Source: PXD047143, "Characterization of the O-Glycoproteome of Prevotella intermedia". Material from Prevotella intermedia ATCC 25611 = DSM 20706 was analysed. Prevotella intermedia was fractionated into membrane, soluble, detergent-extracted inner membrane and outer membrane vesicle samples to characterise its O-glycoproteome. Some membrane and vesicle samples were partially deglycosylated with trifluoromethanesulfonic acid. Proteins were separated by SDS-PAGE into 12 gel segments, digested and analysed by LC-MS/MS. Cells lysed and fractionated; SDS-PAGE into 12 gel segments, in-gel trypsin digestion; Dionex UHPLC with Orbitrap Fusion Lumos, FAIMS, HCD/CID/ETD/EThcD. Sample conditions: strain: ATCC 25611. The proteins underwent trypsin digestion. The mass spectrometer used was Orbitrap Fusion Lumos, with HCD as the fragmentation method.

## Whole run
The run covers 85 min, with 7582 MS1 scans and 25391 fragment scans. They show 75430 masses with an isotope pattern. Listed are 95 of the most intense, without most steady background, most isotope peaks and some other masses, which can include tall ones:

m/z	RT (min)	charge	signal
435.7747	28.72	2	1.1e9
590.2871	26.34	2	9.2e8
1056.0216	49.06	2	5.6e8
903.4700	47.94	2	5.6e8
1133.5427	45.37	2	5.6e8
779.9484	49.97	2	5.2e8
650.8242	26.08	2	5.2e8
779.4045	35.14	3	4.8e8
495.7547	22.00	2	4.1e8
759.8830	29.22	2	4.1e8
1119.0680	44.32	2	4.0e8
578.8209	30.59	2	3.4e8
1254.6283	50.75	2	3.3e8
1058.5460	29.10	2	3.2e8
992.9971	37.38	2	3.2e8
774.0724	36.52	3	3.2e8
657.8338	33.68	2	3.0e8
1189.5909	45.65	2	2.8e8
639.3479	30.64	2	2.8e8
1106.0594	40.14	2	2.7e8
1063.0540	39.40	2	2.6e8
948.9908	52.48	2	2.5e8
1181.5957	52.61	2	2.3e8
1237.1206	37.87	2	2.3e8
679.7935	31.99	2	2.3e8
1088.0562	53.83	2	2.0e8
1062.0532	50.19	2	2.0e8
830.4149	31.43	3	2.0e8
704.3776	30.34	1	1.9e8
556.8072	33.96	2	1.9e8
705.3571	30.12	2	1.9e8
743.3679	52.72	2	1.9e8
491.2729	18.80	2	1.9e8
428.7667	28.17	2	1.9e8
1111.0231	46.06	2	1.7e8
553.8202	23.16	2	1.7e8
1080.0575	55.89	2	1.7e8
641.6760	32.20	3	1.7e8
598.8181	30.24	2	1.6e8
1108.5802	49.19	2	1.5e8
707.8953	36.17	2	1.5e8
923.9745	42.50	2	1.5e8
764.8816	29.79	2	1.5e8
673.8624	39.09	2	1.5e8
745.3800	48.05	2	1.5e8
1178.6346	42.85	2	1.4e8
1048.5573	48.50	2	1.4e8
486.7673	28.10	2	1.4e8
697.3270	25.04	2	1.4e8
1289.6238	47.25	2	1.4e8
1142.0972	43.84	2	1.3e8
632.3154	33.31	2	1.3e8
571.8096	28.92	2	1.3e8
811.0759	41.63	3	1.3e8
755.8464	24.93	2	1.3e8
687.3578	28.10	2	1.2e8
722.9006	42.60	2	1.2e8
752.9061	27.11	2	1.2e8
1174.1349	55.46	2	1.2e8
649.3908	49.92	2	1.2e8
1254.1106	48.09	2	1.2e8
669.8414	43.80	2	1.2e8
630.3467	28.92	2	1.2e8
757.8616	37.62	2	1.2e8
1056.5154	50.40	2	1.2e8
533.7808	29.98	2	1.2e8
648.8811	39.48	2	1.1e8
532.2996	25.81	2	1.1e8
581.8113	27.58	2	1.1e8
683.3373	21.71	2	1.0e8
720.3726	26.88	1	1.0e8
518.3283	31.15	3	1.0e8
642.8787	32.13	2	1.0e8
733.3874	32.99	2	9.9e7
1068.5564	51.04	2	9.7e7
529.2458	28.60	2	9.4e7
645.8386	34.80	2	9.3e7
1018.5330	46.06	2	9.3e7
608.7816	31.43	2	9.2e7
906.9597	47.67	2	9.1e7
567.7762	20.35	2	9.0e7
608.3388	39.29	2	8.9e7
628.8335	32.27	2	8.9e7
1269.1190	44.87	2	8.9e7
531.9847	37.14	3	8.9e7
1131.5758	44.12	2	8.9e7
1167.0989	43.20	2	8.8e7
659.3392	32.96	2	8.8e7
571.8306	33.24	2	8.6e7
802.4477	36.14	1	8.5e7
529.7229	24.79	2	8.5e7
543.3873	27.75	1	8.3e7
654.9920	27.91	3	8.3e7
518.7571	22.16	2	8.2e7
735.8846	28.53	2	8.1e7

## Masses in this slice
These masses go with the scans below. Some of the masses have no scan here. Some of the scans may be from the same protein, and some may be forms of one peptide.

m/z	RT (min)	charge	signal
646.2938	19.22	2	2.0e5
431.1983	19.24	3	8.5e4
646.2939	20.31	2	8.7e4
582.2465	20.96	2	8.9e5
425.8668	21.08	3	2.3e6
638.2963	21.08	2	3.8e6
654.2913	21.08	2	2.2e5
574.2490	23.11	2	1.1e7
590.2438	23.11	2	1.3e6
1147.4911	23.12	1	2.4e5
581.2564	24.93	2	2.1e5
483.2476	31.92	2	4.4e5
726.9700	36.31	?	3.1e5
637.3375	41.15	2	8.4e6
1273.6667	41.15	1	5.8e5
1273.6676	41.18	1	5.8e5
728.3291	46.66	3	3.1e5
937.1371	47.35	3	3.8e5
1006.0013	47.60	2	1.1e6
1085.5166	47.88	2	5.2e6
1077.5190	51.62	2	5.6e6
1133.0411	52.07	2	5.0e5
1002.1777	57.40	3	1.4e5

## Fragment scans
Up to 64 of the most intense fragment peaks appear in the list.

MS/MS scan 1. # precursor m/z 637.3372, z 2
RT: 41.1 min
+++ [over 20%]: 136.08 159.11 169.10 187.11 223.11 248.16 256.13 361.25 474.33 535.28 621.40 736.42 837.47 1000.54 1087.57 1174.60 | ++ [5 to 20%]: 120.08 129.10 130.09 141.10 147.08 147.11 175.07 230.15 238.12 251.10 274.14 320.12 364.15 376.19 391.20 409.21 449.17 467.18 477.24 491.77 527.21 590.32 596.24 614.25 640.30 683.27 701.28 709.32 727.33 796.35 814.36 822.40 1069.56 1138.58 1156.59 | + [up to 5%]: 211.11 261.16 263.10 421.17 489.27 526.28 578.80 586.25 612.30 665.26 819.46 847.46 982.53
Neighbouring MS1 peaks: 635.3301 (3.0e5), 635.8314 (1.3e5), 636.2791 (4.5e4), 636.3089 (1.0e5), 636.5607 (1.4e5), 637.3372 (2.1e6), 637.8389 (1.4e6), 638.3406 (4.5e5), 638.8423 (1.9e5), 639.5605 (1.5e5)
Possible sequences:
#1 VSSYTDFILTK (confidence 99%)
From: DUF1599 domain-containing protein (CLI71_05480, A0A0H5B5M1)
Peak labels:
y7: 837.47
y9: 1087.57
a2: 159.11
y10: 1174.60
b2: 187.11
y9-18^2+: 535.28
y3: 361.25
internal SY-28: 223.11
y8: 1000.54
y6: 736.42
b3-18: 256.13
y2: 248.16
y5: 621.40
imm(Y): 136.08
y4: 474.33
b2-18: 169.10
y1: 147.11
internal TDFI: 477.24
internal TDF: 364.15
internal SY: 251.10
y10-18: 1156.59
y1-18: 129.10
y9-18: 1069.56
y8-18^2+: 491.77
internal DFI: 376.19
internal SYTD: 467.18
internal SS: 175.07
imm(F): 120.08
y1-17: 130.09
internal YTDF: 527.21
internal SS-28: 147.08
b3: 274.14
y2-18: 230.15
y7-18: 819.46
internal FI: 261.16
internal DF: 263.10
y10-18^2+: 578.80
internal DFIL: 489.27
y8-18: 982.53

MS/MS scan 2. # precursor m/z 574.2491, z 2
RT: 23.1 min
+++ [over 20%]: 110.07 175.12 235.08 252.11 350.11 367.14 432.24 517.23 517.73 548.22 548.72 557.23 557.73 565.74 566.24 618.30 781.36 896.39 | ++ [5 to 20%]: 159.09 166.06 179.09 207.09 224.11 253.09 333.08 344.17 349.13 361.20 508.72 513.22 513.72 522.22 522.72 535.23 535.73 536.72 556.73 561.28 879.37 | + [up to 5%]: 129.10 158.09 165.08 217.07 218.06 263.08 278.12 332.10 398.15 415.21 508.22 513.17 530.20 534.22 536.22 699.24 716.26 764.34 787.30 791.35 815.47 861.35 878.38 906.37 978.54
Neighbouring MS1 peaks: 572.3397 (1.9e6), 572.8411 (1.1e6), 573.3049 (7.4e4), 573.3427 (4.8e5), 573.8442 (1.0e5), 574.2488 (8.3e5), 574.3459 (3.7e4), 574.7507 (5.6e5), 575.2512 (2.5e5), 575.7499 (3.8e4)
Possible sequences:
#1 NHDYGEAWR (confidence 99%)
From: DUF1599 domain-containing protein (CLI71_05480, A0A0H5B5M1)
Peak labels:
y7: 896.39
b2: 252.11
y6: 781.36
b2-17: 235.08
y8^2+ 13C: 517.73
y5: 618.30
y8^2+: 517.23
imm(H): 110.07
prec-17^2+: 565.74
b3-17: 350.11
y1: 175.12
b3: 367.14
y3: 432.24
a2: 224.11
internal HD: 253.09
y2-17: 344.17
imm(W): 159.09
b3-18: 349.13
y2: 361.20
y4: 561.28
y7-17: 879.37
y1-17: 158.09
y7-18: 878.38
y8-18^2+: 508.22
b7: 787.30
b4-17: 513.17
y3-17: 415.21
b6: 716.26
b6-17: 699.24
b4: 530.20
y6-17: 764.34

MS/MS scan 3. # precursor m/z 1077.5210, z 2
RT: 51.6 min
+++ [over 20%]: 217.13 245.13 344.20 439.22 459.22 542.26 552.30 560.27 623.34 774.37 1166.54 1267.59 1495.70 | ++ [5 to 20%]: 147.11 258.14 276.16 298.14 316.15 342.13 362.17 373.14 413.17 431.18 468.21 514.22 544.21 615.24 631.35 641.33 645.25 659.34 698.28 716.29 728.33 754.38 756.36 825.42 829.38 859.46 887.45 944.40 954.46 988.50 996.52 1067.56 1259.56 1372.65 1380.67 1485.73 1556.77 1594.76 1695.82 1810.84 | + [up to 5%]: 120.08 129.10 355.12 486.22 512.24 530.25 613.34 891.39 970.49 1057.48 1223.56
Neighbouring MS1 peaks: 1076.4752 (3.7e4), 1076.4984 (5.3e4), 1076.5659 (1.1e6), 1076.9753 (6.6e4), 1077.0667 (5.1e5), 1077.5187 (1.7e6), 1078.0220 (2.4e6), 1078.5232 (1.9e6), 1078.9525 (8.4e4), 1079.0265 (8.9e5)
Possible sequences:
#1 PFVDTVDITPDEAMALYEK (confidence 99%)
From: DUF1599 domain-containing protein (CLI71_05480, A0A0H5B5M1)
Peak labels:
b2: 245.13
y10: 1166.54
a2: 217.13
b4: 459.22
y11: 1267.59
b7: 774.37
b3: 344.20
b5-18: 542.26
y13: 1495.70
y5: 623.34
y4: 552.30
y3: 439.22
b5: 560.27
internal PDEA: 413.17
internal PDEAMA: 615.24
y12: 1380.67
y6: 754.38
b6-18: 641.33
internal PDE: 342.13
y8: 954.46
y7: 825.42
internal VDT: 316.15
y14: 1594.76
internal VDT-18: 298.14
internal DTVD: 431.18
internal PDEAM: 544.21
y2: 276.16
a8: 859.46
b6: 659.34
y2-18: 258.14
b9: 988.50
b7-18: 756.36
b8: 887.45
y1: 147.11
a6: 631.35
internal FVD: 362.17
y16: 1810.84
y15: 1695.82
b9-18: 970.49
imm(F): 120.08
y1-18: 129.10

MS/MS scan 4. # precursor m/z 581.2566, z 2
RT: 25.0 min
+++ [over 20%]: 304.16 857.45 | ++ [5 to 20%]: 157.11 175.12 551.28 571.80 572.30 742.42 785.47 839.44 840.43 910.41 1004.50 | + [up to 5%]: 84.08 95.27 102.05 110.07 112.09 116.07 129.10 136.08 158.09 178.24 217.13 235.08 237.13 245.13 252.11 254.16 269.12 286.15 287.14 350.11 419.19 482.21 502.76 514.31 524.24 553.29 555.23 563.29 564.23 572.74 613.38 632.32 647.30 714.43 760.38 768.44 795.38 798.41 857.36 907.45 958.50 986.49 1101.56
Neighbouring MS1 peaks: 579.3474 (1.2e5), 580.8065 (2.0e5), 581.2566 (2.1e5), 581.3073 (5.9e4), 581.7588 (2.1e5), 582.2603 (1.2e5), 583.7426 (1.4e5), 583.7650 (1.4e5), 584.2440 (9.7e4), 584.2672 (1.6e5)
Possible sequences:
#1 NHDYGE(me)AWR (confidence 35%)
From: DUF1599 domain-containing protein (CLI71_05480, A0A0H5B5M1), if the peptide is right
Peak labels:
y1: 175.12
y1-18: 157.11
y7: 910.41
y6: 795.38
imm(H): 110.07
imm(R-17): 112.09
b2-17: 235.08
y1-17: 158.09
b2: 252.11
y8^2+: 524.24
y5: 632.32
prec-17^2+: 572.74
b3-17: 350.11
imm(Y): 136.08

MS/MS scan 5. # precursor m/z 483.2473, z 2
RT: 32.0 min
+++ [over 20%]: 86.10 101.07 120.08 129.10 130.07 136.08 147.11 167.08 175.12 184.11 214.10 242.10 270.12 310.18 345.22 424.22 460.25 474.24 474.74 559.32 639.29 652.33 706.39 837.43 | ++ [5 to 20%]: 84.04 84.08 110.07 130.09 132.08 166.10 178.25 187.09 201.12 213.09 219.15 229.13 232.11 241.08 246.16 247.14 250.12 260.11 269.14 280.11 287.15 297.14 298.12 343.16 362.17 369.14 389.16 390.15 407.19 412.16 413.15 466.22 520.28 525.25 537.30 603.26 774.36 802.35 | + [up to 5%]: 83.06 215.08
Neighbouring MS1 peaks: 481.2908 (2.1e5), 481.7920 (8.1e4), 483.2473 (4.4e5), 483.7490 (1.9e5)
Possible sequences:
#1 QMFVDVAR (confidence 99%)
From: TetR/AcrR family transcriptional regulator (CTM58_13420, A0A2M8TQ02)
Peak labels:
y6: 706.39
y4: 460.25
imm(F): 120.08
prec-17^2+: 474.74
prec-18^2+: 474.24
y5: 559.32
y3: 345.22
b2-18: 242.10
a1: 101.07
y7: 837.43
y1: 175.12
a2: 232.11
internal FV-28: 219.15
y2: 246.16
imm(Q-17): 84.04
b5-18: 603.26
internal FVD: 362.17
b3-17: 390.15
y2-17: 229.13
b3-18: 389.16
b2: 260.11
b7-17: 774.36
internal FV: 247.14

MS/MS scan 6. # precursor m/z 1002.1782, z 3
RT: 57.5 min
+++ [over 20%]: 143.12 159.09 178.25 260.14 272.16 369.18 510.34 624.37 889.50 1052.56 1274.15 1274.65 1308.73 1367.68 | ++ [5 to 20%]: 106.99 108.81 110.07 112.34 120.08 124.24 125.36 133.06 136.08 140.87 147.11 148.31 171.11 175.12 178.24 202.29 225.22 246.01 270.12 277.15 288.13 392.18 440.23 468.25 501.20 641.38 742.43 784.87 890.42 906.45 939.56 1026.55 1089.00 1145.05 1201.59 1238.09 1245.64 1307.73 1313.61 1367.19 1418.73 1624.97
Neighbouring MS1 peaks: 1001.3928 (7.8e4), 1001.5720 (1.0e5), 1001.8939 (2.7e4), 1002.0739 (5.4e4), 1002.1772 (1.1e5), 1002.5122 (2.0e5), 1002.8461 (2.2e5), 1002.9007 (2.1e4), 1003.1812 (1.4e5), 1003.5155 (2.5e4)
Possible sequences:
#1 GLTWGGSFFRPEATGFGALYFTMHLLK (confidence 90%)
From: Glutamate dehydrogenase (CUB97_03070, A0A2M8M818)
Peak labels:
y23^2+ 13C: 1274.65
imm(W): 159.09
y23^2+: 1274.15
y7: 889.50
y24^2+ 13C: 1367.68
y8: 1052.56
a2: 143.12
b3: 272.16
y4: 510.34
b2: 171.11
y24^2+: 1367.19
y6: 742.43
y22^2+: 1245.64
imm(Y): 136.08
y5: 641.38
imm(H): 110.07
imm(F): 120.08
b4-18: 440.23
y18^2+: 1026.55
y1: 147.11

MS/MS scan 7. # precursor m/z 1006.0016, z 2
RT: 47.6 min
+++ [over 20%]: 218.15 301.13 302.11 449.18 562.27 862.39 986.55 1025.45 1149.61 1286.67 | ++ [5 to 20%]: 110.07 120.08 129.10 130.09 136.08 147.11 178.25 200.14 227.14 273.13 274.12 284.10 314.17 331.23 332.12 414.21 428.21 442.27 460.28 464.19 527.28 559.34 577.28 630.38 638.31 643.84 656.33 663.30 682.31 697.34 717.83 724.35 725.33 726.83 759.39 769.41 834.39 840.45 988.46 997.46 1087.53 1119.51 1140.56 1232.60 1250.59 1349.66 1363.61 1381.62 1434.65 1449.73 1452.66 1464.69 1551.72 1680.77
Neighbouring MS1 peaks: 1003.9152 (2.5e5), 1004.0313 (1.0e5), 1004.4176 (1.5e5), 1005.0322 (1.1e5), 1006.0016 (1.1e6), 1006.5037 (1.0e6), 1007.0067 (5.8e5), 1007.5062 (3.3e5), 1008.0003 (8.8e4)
Possible sequences:
#1 DWFLYHYPSATAVELAK (confidence 99%)
From: Lipoprotein (CUC04_01965, A0A2G9IEV3)
Peak labels:
y10: 986.55
b2: 302.11
b3: 449.18
y11: 1149.61
b6: 862.39
b7: 1025.45
y12: 1286.67
b4: 562.27
internal YH: 301.13
y2: 218.15
b12: 1452.66
a2: 274.12
y3: 331.23
y13: 1449.73
a6: 834.39
y4: 460.28
a7: 997.46
y1: 147.11
internal YH-28: 273.13
imm(H): 110.07
b5: 725.33
b12-18^2+: 717.83
internal YHY: 464.19
b14: 1680.77
y1-18: 129.10
b11-18^2+: 682.31
internal PSATAV: 527.28
internal PSATA: 428.21
y1-17: 130.09
b2-18: 284.10
b12^2+: 726.83
y5: 559.34
y6: 630.38
internal LYH: 414.21
imm(Y): 136.08
a5: 697.34
b11: 1381.62
y4-18: 442.27
y12^2+: 643.84
b11-18: 1363.61
internal ELA: 314.17
imm(F): 120.08
y2-18: 200.14
b13: 1551.72
internal LYHY: 577.28
b12-18: 1434.65

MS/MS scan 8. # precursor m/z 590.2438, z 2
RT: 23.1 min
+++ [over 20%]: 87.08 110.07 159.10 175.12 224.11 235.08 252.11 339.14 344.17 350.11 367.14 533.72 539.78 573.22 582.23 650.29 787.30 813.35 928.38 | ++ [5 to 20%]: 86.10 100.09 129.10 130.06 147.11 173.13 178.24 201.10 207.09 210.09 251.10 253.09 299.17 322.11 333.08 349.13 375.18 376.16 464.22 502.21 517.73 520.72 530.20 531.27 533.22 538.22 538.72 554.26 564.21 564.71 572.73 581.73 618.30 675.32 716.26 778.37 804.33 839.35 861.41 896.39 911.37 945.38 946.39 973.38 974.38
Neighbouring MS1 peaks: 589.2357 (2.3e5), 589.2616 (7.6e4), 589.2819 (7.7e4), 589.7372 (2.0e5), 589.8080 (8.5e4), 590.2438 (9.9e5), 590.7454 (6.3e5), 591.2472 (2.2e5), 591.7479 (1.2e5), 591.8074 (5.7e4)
Against scan 2, this peptide measures about 31.99 Da heavier. Recurring here: that scan's b2, b3, b4, b6, b7 and y1. Shifted by that mass, divided by the ion's charge: scan 2's y3 to 464.22, y5 to 650.29, y6 to 813.35, y7 to 928.38, y8^2+ to 533.22.
Possible sequences:
#1 NHDYGEAW(diox)R (confidence 90%)
From: DUF1599 domain-containing protein (CLI71_05480, A0A0H5B5M1)
Peak labels:
b2: 252.11
b2-17: 235.08
y7: 928.38
y6: 813.35
a3: 339.14
b3: 367.14
imm(H): 110.07
y5: 650.29
b7: 787.30
y1: 175.12
a2: 224.11
b3-17: 350.11
y8^2+ 13C: 533.72
y8^2+: 533.22
prec-17^2+: 581.73
a4: 502.21
y3: 464.22
b6: 716.26
internal HD: 253.09
y2-18: 375.18
y2-17: 376.16
b4: 530.20
b3-18: 349.13

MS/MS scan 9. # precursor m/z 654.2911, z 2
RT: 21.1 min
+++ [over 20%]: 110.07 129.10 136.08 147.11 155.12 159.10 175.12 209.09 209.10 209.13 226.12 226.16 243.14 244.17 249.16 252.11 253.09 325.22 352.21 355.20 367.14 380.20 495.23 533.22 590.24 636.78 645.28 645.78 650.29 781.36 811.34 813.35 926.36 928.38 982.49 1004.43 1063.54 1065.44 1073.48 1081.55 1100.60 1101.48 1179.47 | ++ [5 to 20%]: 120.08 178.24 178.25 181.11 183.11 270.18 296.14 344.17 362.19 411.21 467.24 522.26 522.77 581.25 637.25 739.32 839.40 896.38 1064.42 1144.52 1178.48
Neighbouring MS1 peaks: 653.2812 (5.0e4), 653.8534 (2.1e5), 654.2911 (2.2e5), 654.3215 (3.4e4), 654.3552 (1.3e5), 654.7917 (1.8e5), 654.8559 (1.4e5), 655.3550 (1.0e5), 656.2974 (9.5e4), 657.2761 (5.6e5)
Against scan 8, this peptide measures about 128.09 Da heavier. Recurring here: scan 8's y1, y5, y6, y7 and y8^2+. Shifted by that mass: that scan's b2 to 380.20 (b3 here), b3 to 495.23 (b4 here).
Possible sequences:
#1 KNHDYGEAW(diox)R (confidence 75%)
From: DUF1599 domain-containing protein (CLI71_05480, A0A0H5B5M1), if the peptide is right
Peak labels:
y6: 813.35
y1: 175.12
y7: 928.38
prec-17^2+: 645.78
y8^2+: 533.22
imm(H): 110.07
y8: 1065.44
a3: 352.21
b2-17: 226.12
y9^2+: 590.24
b2: 243.14
y9: 1179.47
b3: 380.20
b4: 495.23
y5: 650.29
imm(Y): 136.08
internal NHD: 367.14
b3-18: 362.19
a4: 467.24

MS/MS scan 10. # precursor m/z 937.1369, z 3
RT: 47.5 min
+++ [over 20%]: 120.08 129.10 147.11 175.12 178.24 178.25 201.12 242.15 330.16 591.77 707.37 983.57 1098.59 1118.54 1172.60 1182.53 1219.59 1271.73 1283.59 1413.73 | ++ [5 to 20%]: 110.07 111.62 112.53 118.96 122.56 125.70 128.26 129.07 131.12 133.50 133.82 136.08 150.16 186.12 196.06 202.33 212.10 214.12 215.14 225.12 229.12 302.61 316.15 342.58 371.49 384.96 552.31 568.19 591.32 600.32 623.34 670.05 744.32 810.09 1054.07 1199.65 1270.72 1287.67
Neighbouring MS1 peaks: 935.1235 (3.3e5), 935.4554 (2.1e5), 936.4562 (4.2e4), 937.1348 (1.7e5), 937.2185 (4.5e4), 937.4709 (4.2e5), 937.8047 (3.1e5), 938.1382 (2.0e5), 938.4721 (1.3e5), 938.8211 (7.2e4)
Possible sequences:
#1 IQLERPFVDTVDITPDEAM(ox)ALYEK (confidence 45%)
#2 IQIERPFVDTVDITPDEAM(ox)ALYEK (confidence 45%)
From: DUF1599 domain-containing protein (CLI71_05480, A0A0H5B5M1)
Peak labels for the first candidate:
y10-64: 1118.54
y10: 1182.53
b12: 1413.73
b2: 242.15
b9: 1098.59
y10^2+: 591.77
y11: 1283.59
y1-18: 129.10
imm(F): 120.08
internal TV: 201.12
y1: 147.11
b8: 983.57
internal DIT: 330.16
b12^2+: 707.37
y21-17^2+: 1219.59
internal IT: 215.14
b10: 1199.65
b10-18^2+: 591.32
y4: 552.31
y5: 623.34
imm(Y): 136.08
internal DI: 229.12
internal VDT: 316.15
b10^2+: 600.32
b2-17: 225.12

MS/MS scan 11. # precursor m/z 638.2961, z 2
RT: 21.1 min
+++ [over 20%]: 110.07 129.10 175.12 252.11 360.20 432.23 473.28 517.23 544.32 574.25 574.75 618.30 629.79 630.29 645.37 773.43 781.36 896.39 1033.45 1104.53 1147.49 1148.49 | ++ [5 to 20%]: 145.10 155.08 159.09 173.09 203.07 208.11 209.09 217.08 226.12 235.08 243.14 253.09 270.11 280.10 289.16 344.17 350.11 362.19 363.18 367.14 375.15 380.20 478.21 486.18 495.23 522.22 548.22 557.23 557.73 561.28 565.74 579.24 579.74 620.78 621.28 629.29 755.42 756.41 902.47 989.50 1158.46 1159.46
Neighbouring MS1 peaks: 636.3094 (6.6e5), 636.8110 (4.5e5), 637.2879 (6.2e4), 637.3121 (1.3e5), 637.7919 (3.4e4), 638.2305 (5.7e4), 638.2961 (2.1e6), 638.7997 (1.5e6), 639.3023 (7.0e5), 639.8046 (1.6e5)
Compared with scan 2, this peptide measures about 128.09 Da heavier. The peaks in common include that scan's y1, y3, y4, y5, y6, y7 and y8^2+. Moved by the same mass: that scan's b2 to 380.20 (b3 here), b3 to 495.23 (b4 here).
Possible sequences:
#1 KNHDYGEAWR (confidence 99%)
From: DUF1599 domain-containing protein (CLI71_05480, A0A0H5B5M1)
Peak labels:
y6: 781.36
y7: 896.39
prec-17^2+ 13C: 630.29
y8^2+: 517.23
prec-17^2+: 629.79
y8: 1033.45
y5: 618.30
y1: 175.12
y9^2+ 13C: 574.75
y9 13C: 1148.49
y9^2+: 574.25
y9: 1147.49
imm(H): 110.07
y3: 432.23
internal NH: 252.11
internal HD: 253.09
b2: 243.14
b2-17: 226.12
y9-17^2+: 565.74
b4: 495.23
b3-18: 362.19
b3: 380.20
imm(W): 159.09
b3-17: 363.18
internal NHD: 367.14
b4-17: 478.21
prec-18^2+: 629.29
y2-17: 344.17
y4: 561.28
Looks chimeric with: ATDSEQTAIANR, 2+, precursor 638.81. Ions: b2 173.09, y2 289.16, y3 360.20, b4 375.15, y4 473.28, y5 544.32, y6 645.37, y7 773.43, y8 902.47, y9 989.50, y10 1104.53

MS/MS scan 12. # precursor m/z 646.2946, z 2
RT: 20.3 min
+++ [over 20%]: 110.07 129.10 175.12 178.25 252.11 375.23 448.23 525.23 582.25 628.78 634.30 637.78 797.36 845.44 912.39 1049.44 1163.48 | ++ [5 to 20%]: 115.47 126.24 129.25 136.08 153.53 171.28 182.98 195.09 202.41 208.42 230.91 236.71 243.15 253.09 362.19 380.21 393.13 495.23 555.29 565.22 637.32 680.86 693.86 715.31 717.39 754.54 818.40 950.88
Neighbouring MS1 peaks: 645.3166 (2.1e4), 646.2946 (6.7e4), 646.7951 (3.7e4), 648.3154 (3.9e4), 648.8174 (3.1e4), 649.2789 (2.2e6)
Compared with scan 11, this peptide measures about 16.00 Da heavier. Shared peaks include scan 11's b2, b3, b4 and y1. Moved by the same mass: scan 11's y3 to 448.23, y5 to 634.30, y6 to 797.36, y7 to 912.39, y8 to 1049.44.
Possible sequences:
#1 KNHDYGEAW(ox)R (confidence 75%)
From: DUF1599 domain-containing protein (CLI71_05480, A0A0H5B5M1), if the peptide is right
Peak labels:
prec-17^2+: 637.78
y6: 797.36
y7: 912.39
y8^2+: 525.23
y8: 1049.44
y9^2+: 582.25
y1: 175.12
y5: 634.30
y3: 448.23
y9: 1163.48
internal NH: 252.11
imm(H): 110.07
b3: 380.21
b2: 243.15
b4: 495.23
internal HD: 253.09
b6: 715.31
b3-18: 362.19
imm(Y): 136.08

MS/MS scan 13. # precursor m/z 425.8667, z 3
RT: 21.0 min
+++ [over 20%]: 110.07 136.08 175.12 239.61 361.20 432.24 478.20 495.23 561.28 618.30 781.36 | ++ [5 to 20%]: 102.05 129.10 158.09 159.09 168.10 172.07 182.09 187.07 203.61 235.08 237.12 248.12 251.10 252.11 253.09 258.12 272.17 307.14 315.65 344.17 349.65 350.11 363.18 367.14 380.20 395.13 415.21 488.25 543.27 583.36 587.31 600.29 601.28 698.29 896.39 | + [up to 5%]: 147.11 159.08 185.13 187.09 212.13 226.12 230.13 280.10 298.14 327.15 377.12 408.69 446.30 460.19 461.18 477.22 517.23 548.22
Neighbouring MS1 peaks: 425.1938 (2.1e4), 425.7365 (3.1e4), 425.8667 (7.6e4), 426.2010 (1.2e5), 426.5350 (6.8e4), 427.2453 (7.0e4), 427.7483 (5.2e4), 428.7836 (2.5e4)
The same neutral mass as scan 11, in a different charge state and at about the same time. Shared peaks include that scan's b4, y1, y3, y4, y5, y6, y7 and y8^2+.
Possible sequences:
#1 KNHDYGEAWR (confidence 99%)
From: DUF1599 domain-containing protein (CLI71_05480, A0A0H5B5M1)
Peak labels:
imm(Y): 136.08
y5: 618.30
y3: 432.24
y1: 175.12
y2: 361.20
b4-17: 478.20
y4: 561.28
y6: 781.36
b4-17^2+: 239.61
imm(H): 110.07
b4: 495.23
imm(W): 159.09
y2-17: 344.17
internal NHD: 367.14
internal NH: 252.11
b3-17: 363.18
b4^2+: 248.12
internal HD: 253.09
y4-18: 543.27
imm(E): 102.05
y7: 896.39
y5-18: 600.29
b3: 380.20
b3-17^2+: 182.09
b6-17: 698.29
internal AW: 258.12
y1-17: 158.09
internal GE: 187.07
y3-17: 415.21
b6-17^2+: 349.65
b2-17: 226.12
y8^2+: 517.23
internal GE-28: 159.08
b4-18: 477.22
internal AW-28: 230.13

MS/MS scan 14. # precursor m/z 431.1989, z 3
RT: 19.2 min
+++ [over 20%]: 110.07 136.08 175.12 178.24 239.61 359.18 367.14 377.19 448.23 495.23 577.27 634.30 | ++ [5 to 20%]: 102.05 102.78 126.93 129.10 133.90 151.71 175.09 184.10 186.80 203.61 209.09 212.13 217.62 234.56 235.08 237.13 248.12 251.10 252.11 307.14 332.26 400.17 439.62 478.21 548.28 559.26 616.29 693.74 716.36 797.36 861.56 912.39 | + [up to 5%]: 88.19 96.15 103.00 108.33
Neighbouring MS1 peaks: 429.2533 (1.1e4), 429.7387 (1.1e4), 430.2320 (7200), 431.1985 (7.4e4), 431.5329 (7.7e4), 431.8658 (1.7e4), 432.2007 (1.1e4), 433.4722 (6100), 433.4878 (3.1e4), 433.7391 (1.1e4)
Compared with scan 13, this peptide measures about 16.00 Da heavier. Recurring here: that scan's b4, b4^2+ and y1. Shifted by that mass: that scan's y2 to 377.19, y3 to 448.23, y4 to 577.27, y5 to 634.30, y6 to 797.36.
Possible sequences:
#1 KNHDYGEAW(ox)R (confidence 90%)
From: DUF1599 domain-containing protein (CLI71_05480, A0A0H5B5M1)
Peak labels:
imm(Y): 136.08
y5: 634.30
y3: 448.23
y1: 175.12
b4: 495.23
b4-17^2+: 239.61
imm(H): 110.07
y2-18: 359.18
y2: 377.19
y4: 577.27
internal NHD: 367.14
b4-17: 478.21
y6: 797.36
y7: 912.39
internal NH: 252.11
imm(E): 102.05
y4-18: 559.26
b4^2+: 248.12
y5-18: 616.29

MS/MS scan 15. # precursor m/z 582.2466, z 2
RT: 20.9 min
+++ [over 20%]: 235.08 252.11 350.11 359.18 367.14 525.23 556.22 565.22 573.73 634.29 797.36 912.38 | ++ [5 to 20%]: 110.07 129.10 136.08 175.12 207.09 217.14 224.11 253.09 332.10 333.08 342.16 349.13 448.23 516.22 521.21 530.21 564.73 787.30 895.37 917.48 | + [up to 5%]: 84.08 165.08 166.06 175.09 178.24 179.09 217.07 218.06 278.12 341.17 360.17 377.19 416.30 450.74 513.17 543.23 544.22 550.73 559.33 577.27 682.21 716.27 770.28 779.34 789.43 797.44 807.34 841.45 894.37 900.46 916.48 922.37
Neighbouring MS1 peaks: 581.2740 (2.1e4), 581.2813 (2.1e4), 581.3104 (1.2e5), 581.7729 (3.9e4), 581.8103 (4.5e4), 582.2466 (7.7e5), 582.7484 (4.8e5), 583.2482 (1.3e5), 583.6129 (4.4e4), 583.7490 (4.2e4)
Compared with scan 2, the neutral mass is about 15.99 Da heavier. Recurring here: that scan's b2, b3, b6, b7 and y1. Moved by the same mass: scan 2's y2 to 377.19, y3 to 448.23, y4 to 577.27, y5 to 634.29, y6 to 797.36.
Possible sequences:
#1 NHDYGEAW(ox)R (confidence 90%)
From: DUF1599 domain-containing protein (CLI71_05480, A0A0H5B5M1)
Peak labels:
y7: 912.38
y6: 797.36
b2: 252.11
b2-17: 235.08
y5: 634.29
y8^2+: 525.23
y2-18: 359.18
prec-17^2+: 573.73
b3-17: 350.11
b3: 367.14
imm(H): 110.07
y1: 175.12
y3: 448.23
internal HD: 253.09
a2: 224.11
y8-18^2+: 516.22
b3-18: 349.13
b7: 787.30
imm(Y): 136.08
y7-18: 894.37
b4-17: 513.17
y4: 577.27
b7-17: 770.28
y2-17: 360.17
y2: 377.19
y6-18: 779.34
b6: 716.27

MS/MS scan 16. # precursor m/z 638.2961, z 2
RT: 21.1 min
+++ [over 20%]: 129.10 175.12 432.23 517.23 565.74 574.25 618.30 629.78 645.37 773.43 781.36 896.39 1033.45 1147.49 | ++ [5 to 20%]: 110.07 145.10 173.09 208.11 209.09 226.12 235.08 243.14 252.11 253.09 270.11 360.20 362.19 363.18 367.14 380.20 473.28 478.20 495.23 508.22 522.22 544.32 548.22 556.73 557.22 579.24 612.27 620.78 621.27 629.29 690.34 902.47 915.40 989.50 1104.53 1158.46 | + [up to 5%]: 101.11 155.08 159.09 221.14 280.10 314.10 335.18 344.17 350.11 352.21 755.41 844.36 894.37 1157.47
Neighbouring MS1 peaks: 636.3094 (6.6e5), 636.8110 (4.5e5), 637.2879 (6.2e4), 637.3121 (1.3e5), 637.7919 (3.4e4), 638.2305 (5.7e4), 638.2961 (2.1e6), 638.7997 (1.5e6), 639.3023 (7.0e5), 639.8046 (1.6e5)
The same precursor as scan 11 and at about the same time. Recurring here: that scan's y3, y5, y6, y7, y8, y8^2+, y9 and y9^2+.
Possible sequences:
#1 KNHDYGEAWR (confidence 99%)
From: DUF1599 domain-containing protein (CLI71_05480, A0A0H5B5M1)
Peak labels:
y7: 896.39
y6: 781.36
prec-17^2+: 629.78
y8^2+: 517.23
y8: 1033.45
y9^2+: 574.25
y9: 1147.49
y5: 618.30
y1: 175.12
y9-17^2+: 565.74
y3: 432.23
internal HD: 253.09
imm(H): 110.07
internal NH: 252.11
b2-17: 226.12
prec-18^2+: 629.29
b2: 243.14
b4: 495.23
b3: 380.20
b3-18: 362.19
b3-17: 363.18
b4-17: 478.20
internal NHD: 367.14
y8-18^2+: 508.22
b8: 915.40
y2-17: 344.17
imm(W): 159.09
a3: 352.21
b7: 844.36
a1: 101.11
Looks chimeric with: ATDSEQTAIANR, 2+, precursor 638.81. Ions: b2 173.09, y3 360.20, y4 473.28, y5 544.32, y6 645.37, y7 773.43, y8 902.47, y9 989.50, y10 1104.53

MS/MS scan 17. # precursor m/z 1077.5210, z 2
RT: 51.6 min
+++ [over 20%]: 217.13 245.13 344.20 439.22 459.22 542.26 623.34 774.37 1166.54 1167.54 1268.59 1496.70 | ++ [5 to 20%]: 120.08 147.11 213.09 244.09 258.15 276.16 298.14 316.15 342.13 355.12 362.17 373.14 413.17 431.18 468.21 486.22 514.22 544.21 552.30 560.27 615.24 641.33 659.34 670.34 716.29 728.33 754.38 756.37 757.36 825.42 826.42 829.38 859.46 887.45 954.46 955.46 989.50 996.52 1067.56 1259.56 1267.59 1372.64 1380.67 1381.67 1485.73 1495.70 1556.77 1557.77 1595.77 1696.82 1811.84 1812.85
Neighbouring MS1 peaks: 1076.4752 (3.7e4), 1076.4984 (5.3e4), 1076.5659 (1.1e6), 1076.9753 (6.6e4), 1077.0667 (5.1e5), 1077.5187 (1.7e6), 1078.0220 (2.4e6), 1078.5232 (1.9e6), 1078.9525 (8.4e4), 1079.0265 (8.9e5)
The same precursor as scan 3 and at about the same time. Shared peaks include that scan's y5, y6, y7, y8, y10, y11, y12 and y13.
Possible sequences:
#1 PFVDTVDITPDEAMALYEK (confidence 99%)
From: DUF1599 domain-containing protein (CLI71_05480, A0A0H5B5M1)
Peak labels:
b2: 245.13
a2: 217.13
b4: 459.22
b5-18: 542.26
b3: 344.20
y10: 1166.54
b7: 774.37
y5: 623.34
y3: 439.22
y4: 552.30
y11: 1267.59
internal PDEA: 413.17
b5: 560.27
internal PDEAMA: 615.24
internal PDE: 342.13
internal VDT-18: 298.14
internal VDT: 316.15
y6: 754.38
y13: 1495.70
a8: 859.46
b6-18: 641.33
internal DTVD: 431.18
y2: 276.16
internal PDEAM: 544.21
y17^2+: 955.46
y7: 825.42
y2-18: 258.15
y8: 954.46
b6: 659.34
imm(F): 120.08
y1: 147.11
y12: 1380.67
internal PD: 213.09
b8: 887.45
internal FVD: 362.17

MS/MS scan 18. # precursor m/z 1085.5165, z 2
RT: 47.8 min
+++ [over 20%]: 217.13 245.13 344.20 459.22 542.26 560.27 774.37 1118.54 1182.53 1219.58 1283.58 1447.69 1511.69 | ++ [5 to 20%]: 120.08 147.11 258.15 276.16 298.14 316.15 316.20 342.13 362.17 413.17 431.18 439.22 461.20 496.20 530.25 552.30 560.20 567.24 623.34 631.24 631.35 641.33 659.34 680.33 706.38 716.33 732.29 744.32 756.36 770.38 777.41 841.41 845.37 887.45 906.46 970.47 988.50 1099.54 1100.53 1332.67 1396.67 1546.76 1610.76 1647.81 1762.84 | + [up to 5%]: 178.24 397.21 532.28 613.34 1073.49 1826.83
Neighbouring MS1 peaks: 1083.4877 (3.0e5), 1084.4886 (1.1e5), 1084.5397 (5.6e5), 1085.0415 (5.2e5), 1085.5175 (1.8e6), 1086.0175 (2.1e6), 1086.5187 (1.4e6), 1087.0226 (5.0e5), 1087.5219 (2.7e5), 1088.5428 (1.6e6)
Relative to scan 3, this peptide measures about 15.99 Da heavier. Recurring here: scan 3's b7, b8, b9, y1, y2, y3, y4 and y5. Moved by the same mass: that scan's y6 to 770.38, y7 to 841.41, y10 to 1182.53, y11 to 1283.58, y12 to 1396.67.
Possible sequences:
#1 PFVDTVDITPDEAM(ox)ALYEK (confidence 99%)
From: DUF1599 domain-containing protein (CLI71_05480, A0A0H5B5M1)
Peak labels:
b2: 245.13
a2: 217.13
b4: 459.22
y10: 1182.53
y10-64: 1118.54
b7: 774.37
b5-18: 542.26
b3: 344.20
y11-64: 1219.58
y11: 1283.58
b5: 560.27
y13-64: 1447.69
y13: 1511.69
y3: 439.22
y5: 623.34
internal PDEAM(ox)A: 631.24
b6-18: 641.33
y4: 552.30
internal PDEA: 413.17
internal VDT: 316.15
internal VDT-18: 298.14
y12: 1396.67
internal PDEAM(ox): 560.20
y12-64: 1332.67
b6: 659.34
y6-64: 706.38
internal DTVD: 431.18
y6: 770.38
internal PDE: 342.13
b8: 887.45
y7-64: 777.41
y14-64: 1546.76
y13^2+: 756.36
b9: 988.50
y7: 841.41
y8-64: 906.46
y14: 1610.76
internal FVD: 362.17
y1: 147.11
a6: 631.35
y2-18: 258.15
y2: 276.16
y16-64: 1762.84
imm(F): 120.08
a3: 316.20
y15-64: 1647.81
a5: 532.28
y16: 1826.83

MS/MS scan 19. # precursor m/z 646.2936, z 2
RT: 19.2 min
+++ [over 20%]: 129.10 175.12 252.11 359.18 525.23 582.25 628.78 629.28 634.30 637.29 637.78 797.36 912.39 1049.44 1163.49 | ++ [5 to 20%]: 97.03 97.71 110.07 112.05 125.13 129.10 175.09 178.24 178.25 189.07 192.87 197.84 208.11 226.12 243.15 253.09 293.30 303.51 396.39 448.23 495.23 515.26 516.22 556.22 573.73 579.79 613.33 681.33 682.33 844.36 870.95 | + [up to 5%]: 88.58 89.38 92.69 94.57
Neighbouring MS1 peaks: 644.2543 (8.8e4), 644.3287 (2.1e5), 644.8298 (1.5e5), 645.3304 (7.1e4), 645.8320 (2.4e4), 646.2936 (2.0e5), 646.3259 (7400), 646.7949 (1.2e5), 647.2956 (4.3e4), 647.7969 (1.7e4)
The same neutral mass as scan 14, in a different charge state and at about the same time. Recurring here: scan 14's b4, y1, y3, y5, y6 and y7.
Possible sequences:
#1 KNHDYGEAW(ox)R (confidence 75%)
From: DUF1599 domain-containing protein (CLI71_05480, A0A0H5B5M1), if the peptide is right
Peak labels:
y7: 912.39
prec-17^2+: 637.78
y6: 797.36
y8^2+: 525.23
y8: 1049.44
y5: 634.30
y9: 1163.49
y9^2+: 582.25
internal NH: 252.11
prec-18^2+: 637.29
y2-18: 359.18
y1: 175.12
internal HD: 253.09
b2: 243.15
y3: 448.23
imm(H): 110.07
y9-17^2+: 573.73
b2-17: 226.12
y8-18^2+: 516.22
b7: 844.36
b4: 495.23

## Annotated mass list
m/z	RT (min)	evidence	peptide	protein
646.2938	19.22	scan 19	KNHDYGEAW(ox)R (uncertain)	DUF1599 domain-containing protein (A0A0H5B5M1), if the peptide is right
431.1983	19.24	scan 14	KNHDYGEAW(ox)R	DUF1599 domain-containing protein (A0A0H5B5M1)
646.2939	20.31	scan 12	KNHDYGEAW(ox)R (uncertain)	DUF1599 domain-containing protein (A0A0H5B5M1), if the peptide is right
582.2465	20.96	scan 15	NHDYGEAW(ox)R	DUF1599 domain-containing protein (A0A0H5B5M1)
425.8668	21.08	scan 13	KNHDYGEAWR	DUF1599 domain-containing protein (A0A0H5B5M1)
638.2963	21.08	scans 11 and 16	KNHDYGEAWR	DUF1599 domain-containing protein (A0A0H5B5M1)
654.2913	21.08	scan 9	KNHDYGEAW(diox)R (uncertain)	DUF1599 domain-containing protein (A0A0H5B5M1), if the peptide is right
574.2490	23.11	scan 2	NHDYGEAWR	DUF1599 domain-containing protein (A0A0H5B5M1)
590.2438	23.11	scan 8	NHDYGEAW(diox)R	DUF1599 domain-containing protein (A0A0H5B5M1)
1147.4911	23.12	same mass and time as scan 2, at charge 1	NHDYGEAWR	DUF1599 domain-containing protein (A0A0H5B5M1)
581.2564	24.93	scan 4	NHDYGE(me)AWR (only a guess)	DUF1599 domain-containing protein (A0A0H5B5M1), if the peptide is right
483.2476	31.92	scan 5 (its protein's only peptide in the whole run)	QMFVDVAR	TetR/AcrR family transcriptional regulator (A0A2M8TQ02) (rests on one peptide)
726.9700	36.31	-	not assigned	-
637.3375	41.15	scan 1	VSSYTDFILTK	DUF1599 domain-containing protein (A0A0H5B5M1)
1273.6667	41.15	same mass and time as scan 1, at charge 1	VSSYTDFILTK	DUF1599 domain-containing protein (A0A0H5B5M1)
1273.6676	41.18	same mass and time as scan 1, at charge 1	VSSYTDFILTK	DUF1599 domain-containing protein (A0A0H5B5M1)
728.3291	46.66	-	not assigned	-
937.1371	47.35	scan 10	IQLERPFVDTVDITPDEAM(ox)ALYEK (I or L uncertain)	DUF1599 domain-containing protein (A0A0H5B5M1)
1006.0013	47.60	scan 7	DWFLYHYPSATAVELAK	Lipoprotein (A0A2G9IEV3)
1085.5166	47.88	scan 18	PFVDTVDITPDEAM(ox)ALYEK	DUF1599 domain-containing protein (A0A0H5B5M1)
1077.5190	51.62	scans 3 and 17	PFVDTVDITPDEAMALYEK	DUF1599 domain-containing protein (A0A0H5B5M1)
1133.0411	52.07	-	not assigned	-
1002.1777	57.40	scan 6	GLTWGGSFFRPEATGFGALYFTMHLLK	Glutamate dehydrogenase (A0A2M8M818)

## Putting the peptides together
- Scans 1, 2, 3, 8, 10, 11, 13, 14, 15, 16, 17 and 18: 5 peptides of DUF1599 domain-containing protein (CLI71_05480, A0A0H5B5M1). These scans cover residues 84-107, 119-128 and 132-142 of its 183 residues. Scans 4, 9, 12 and 19 may belong here too.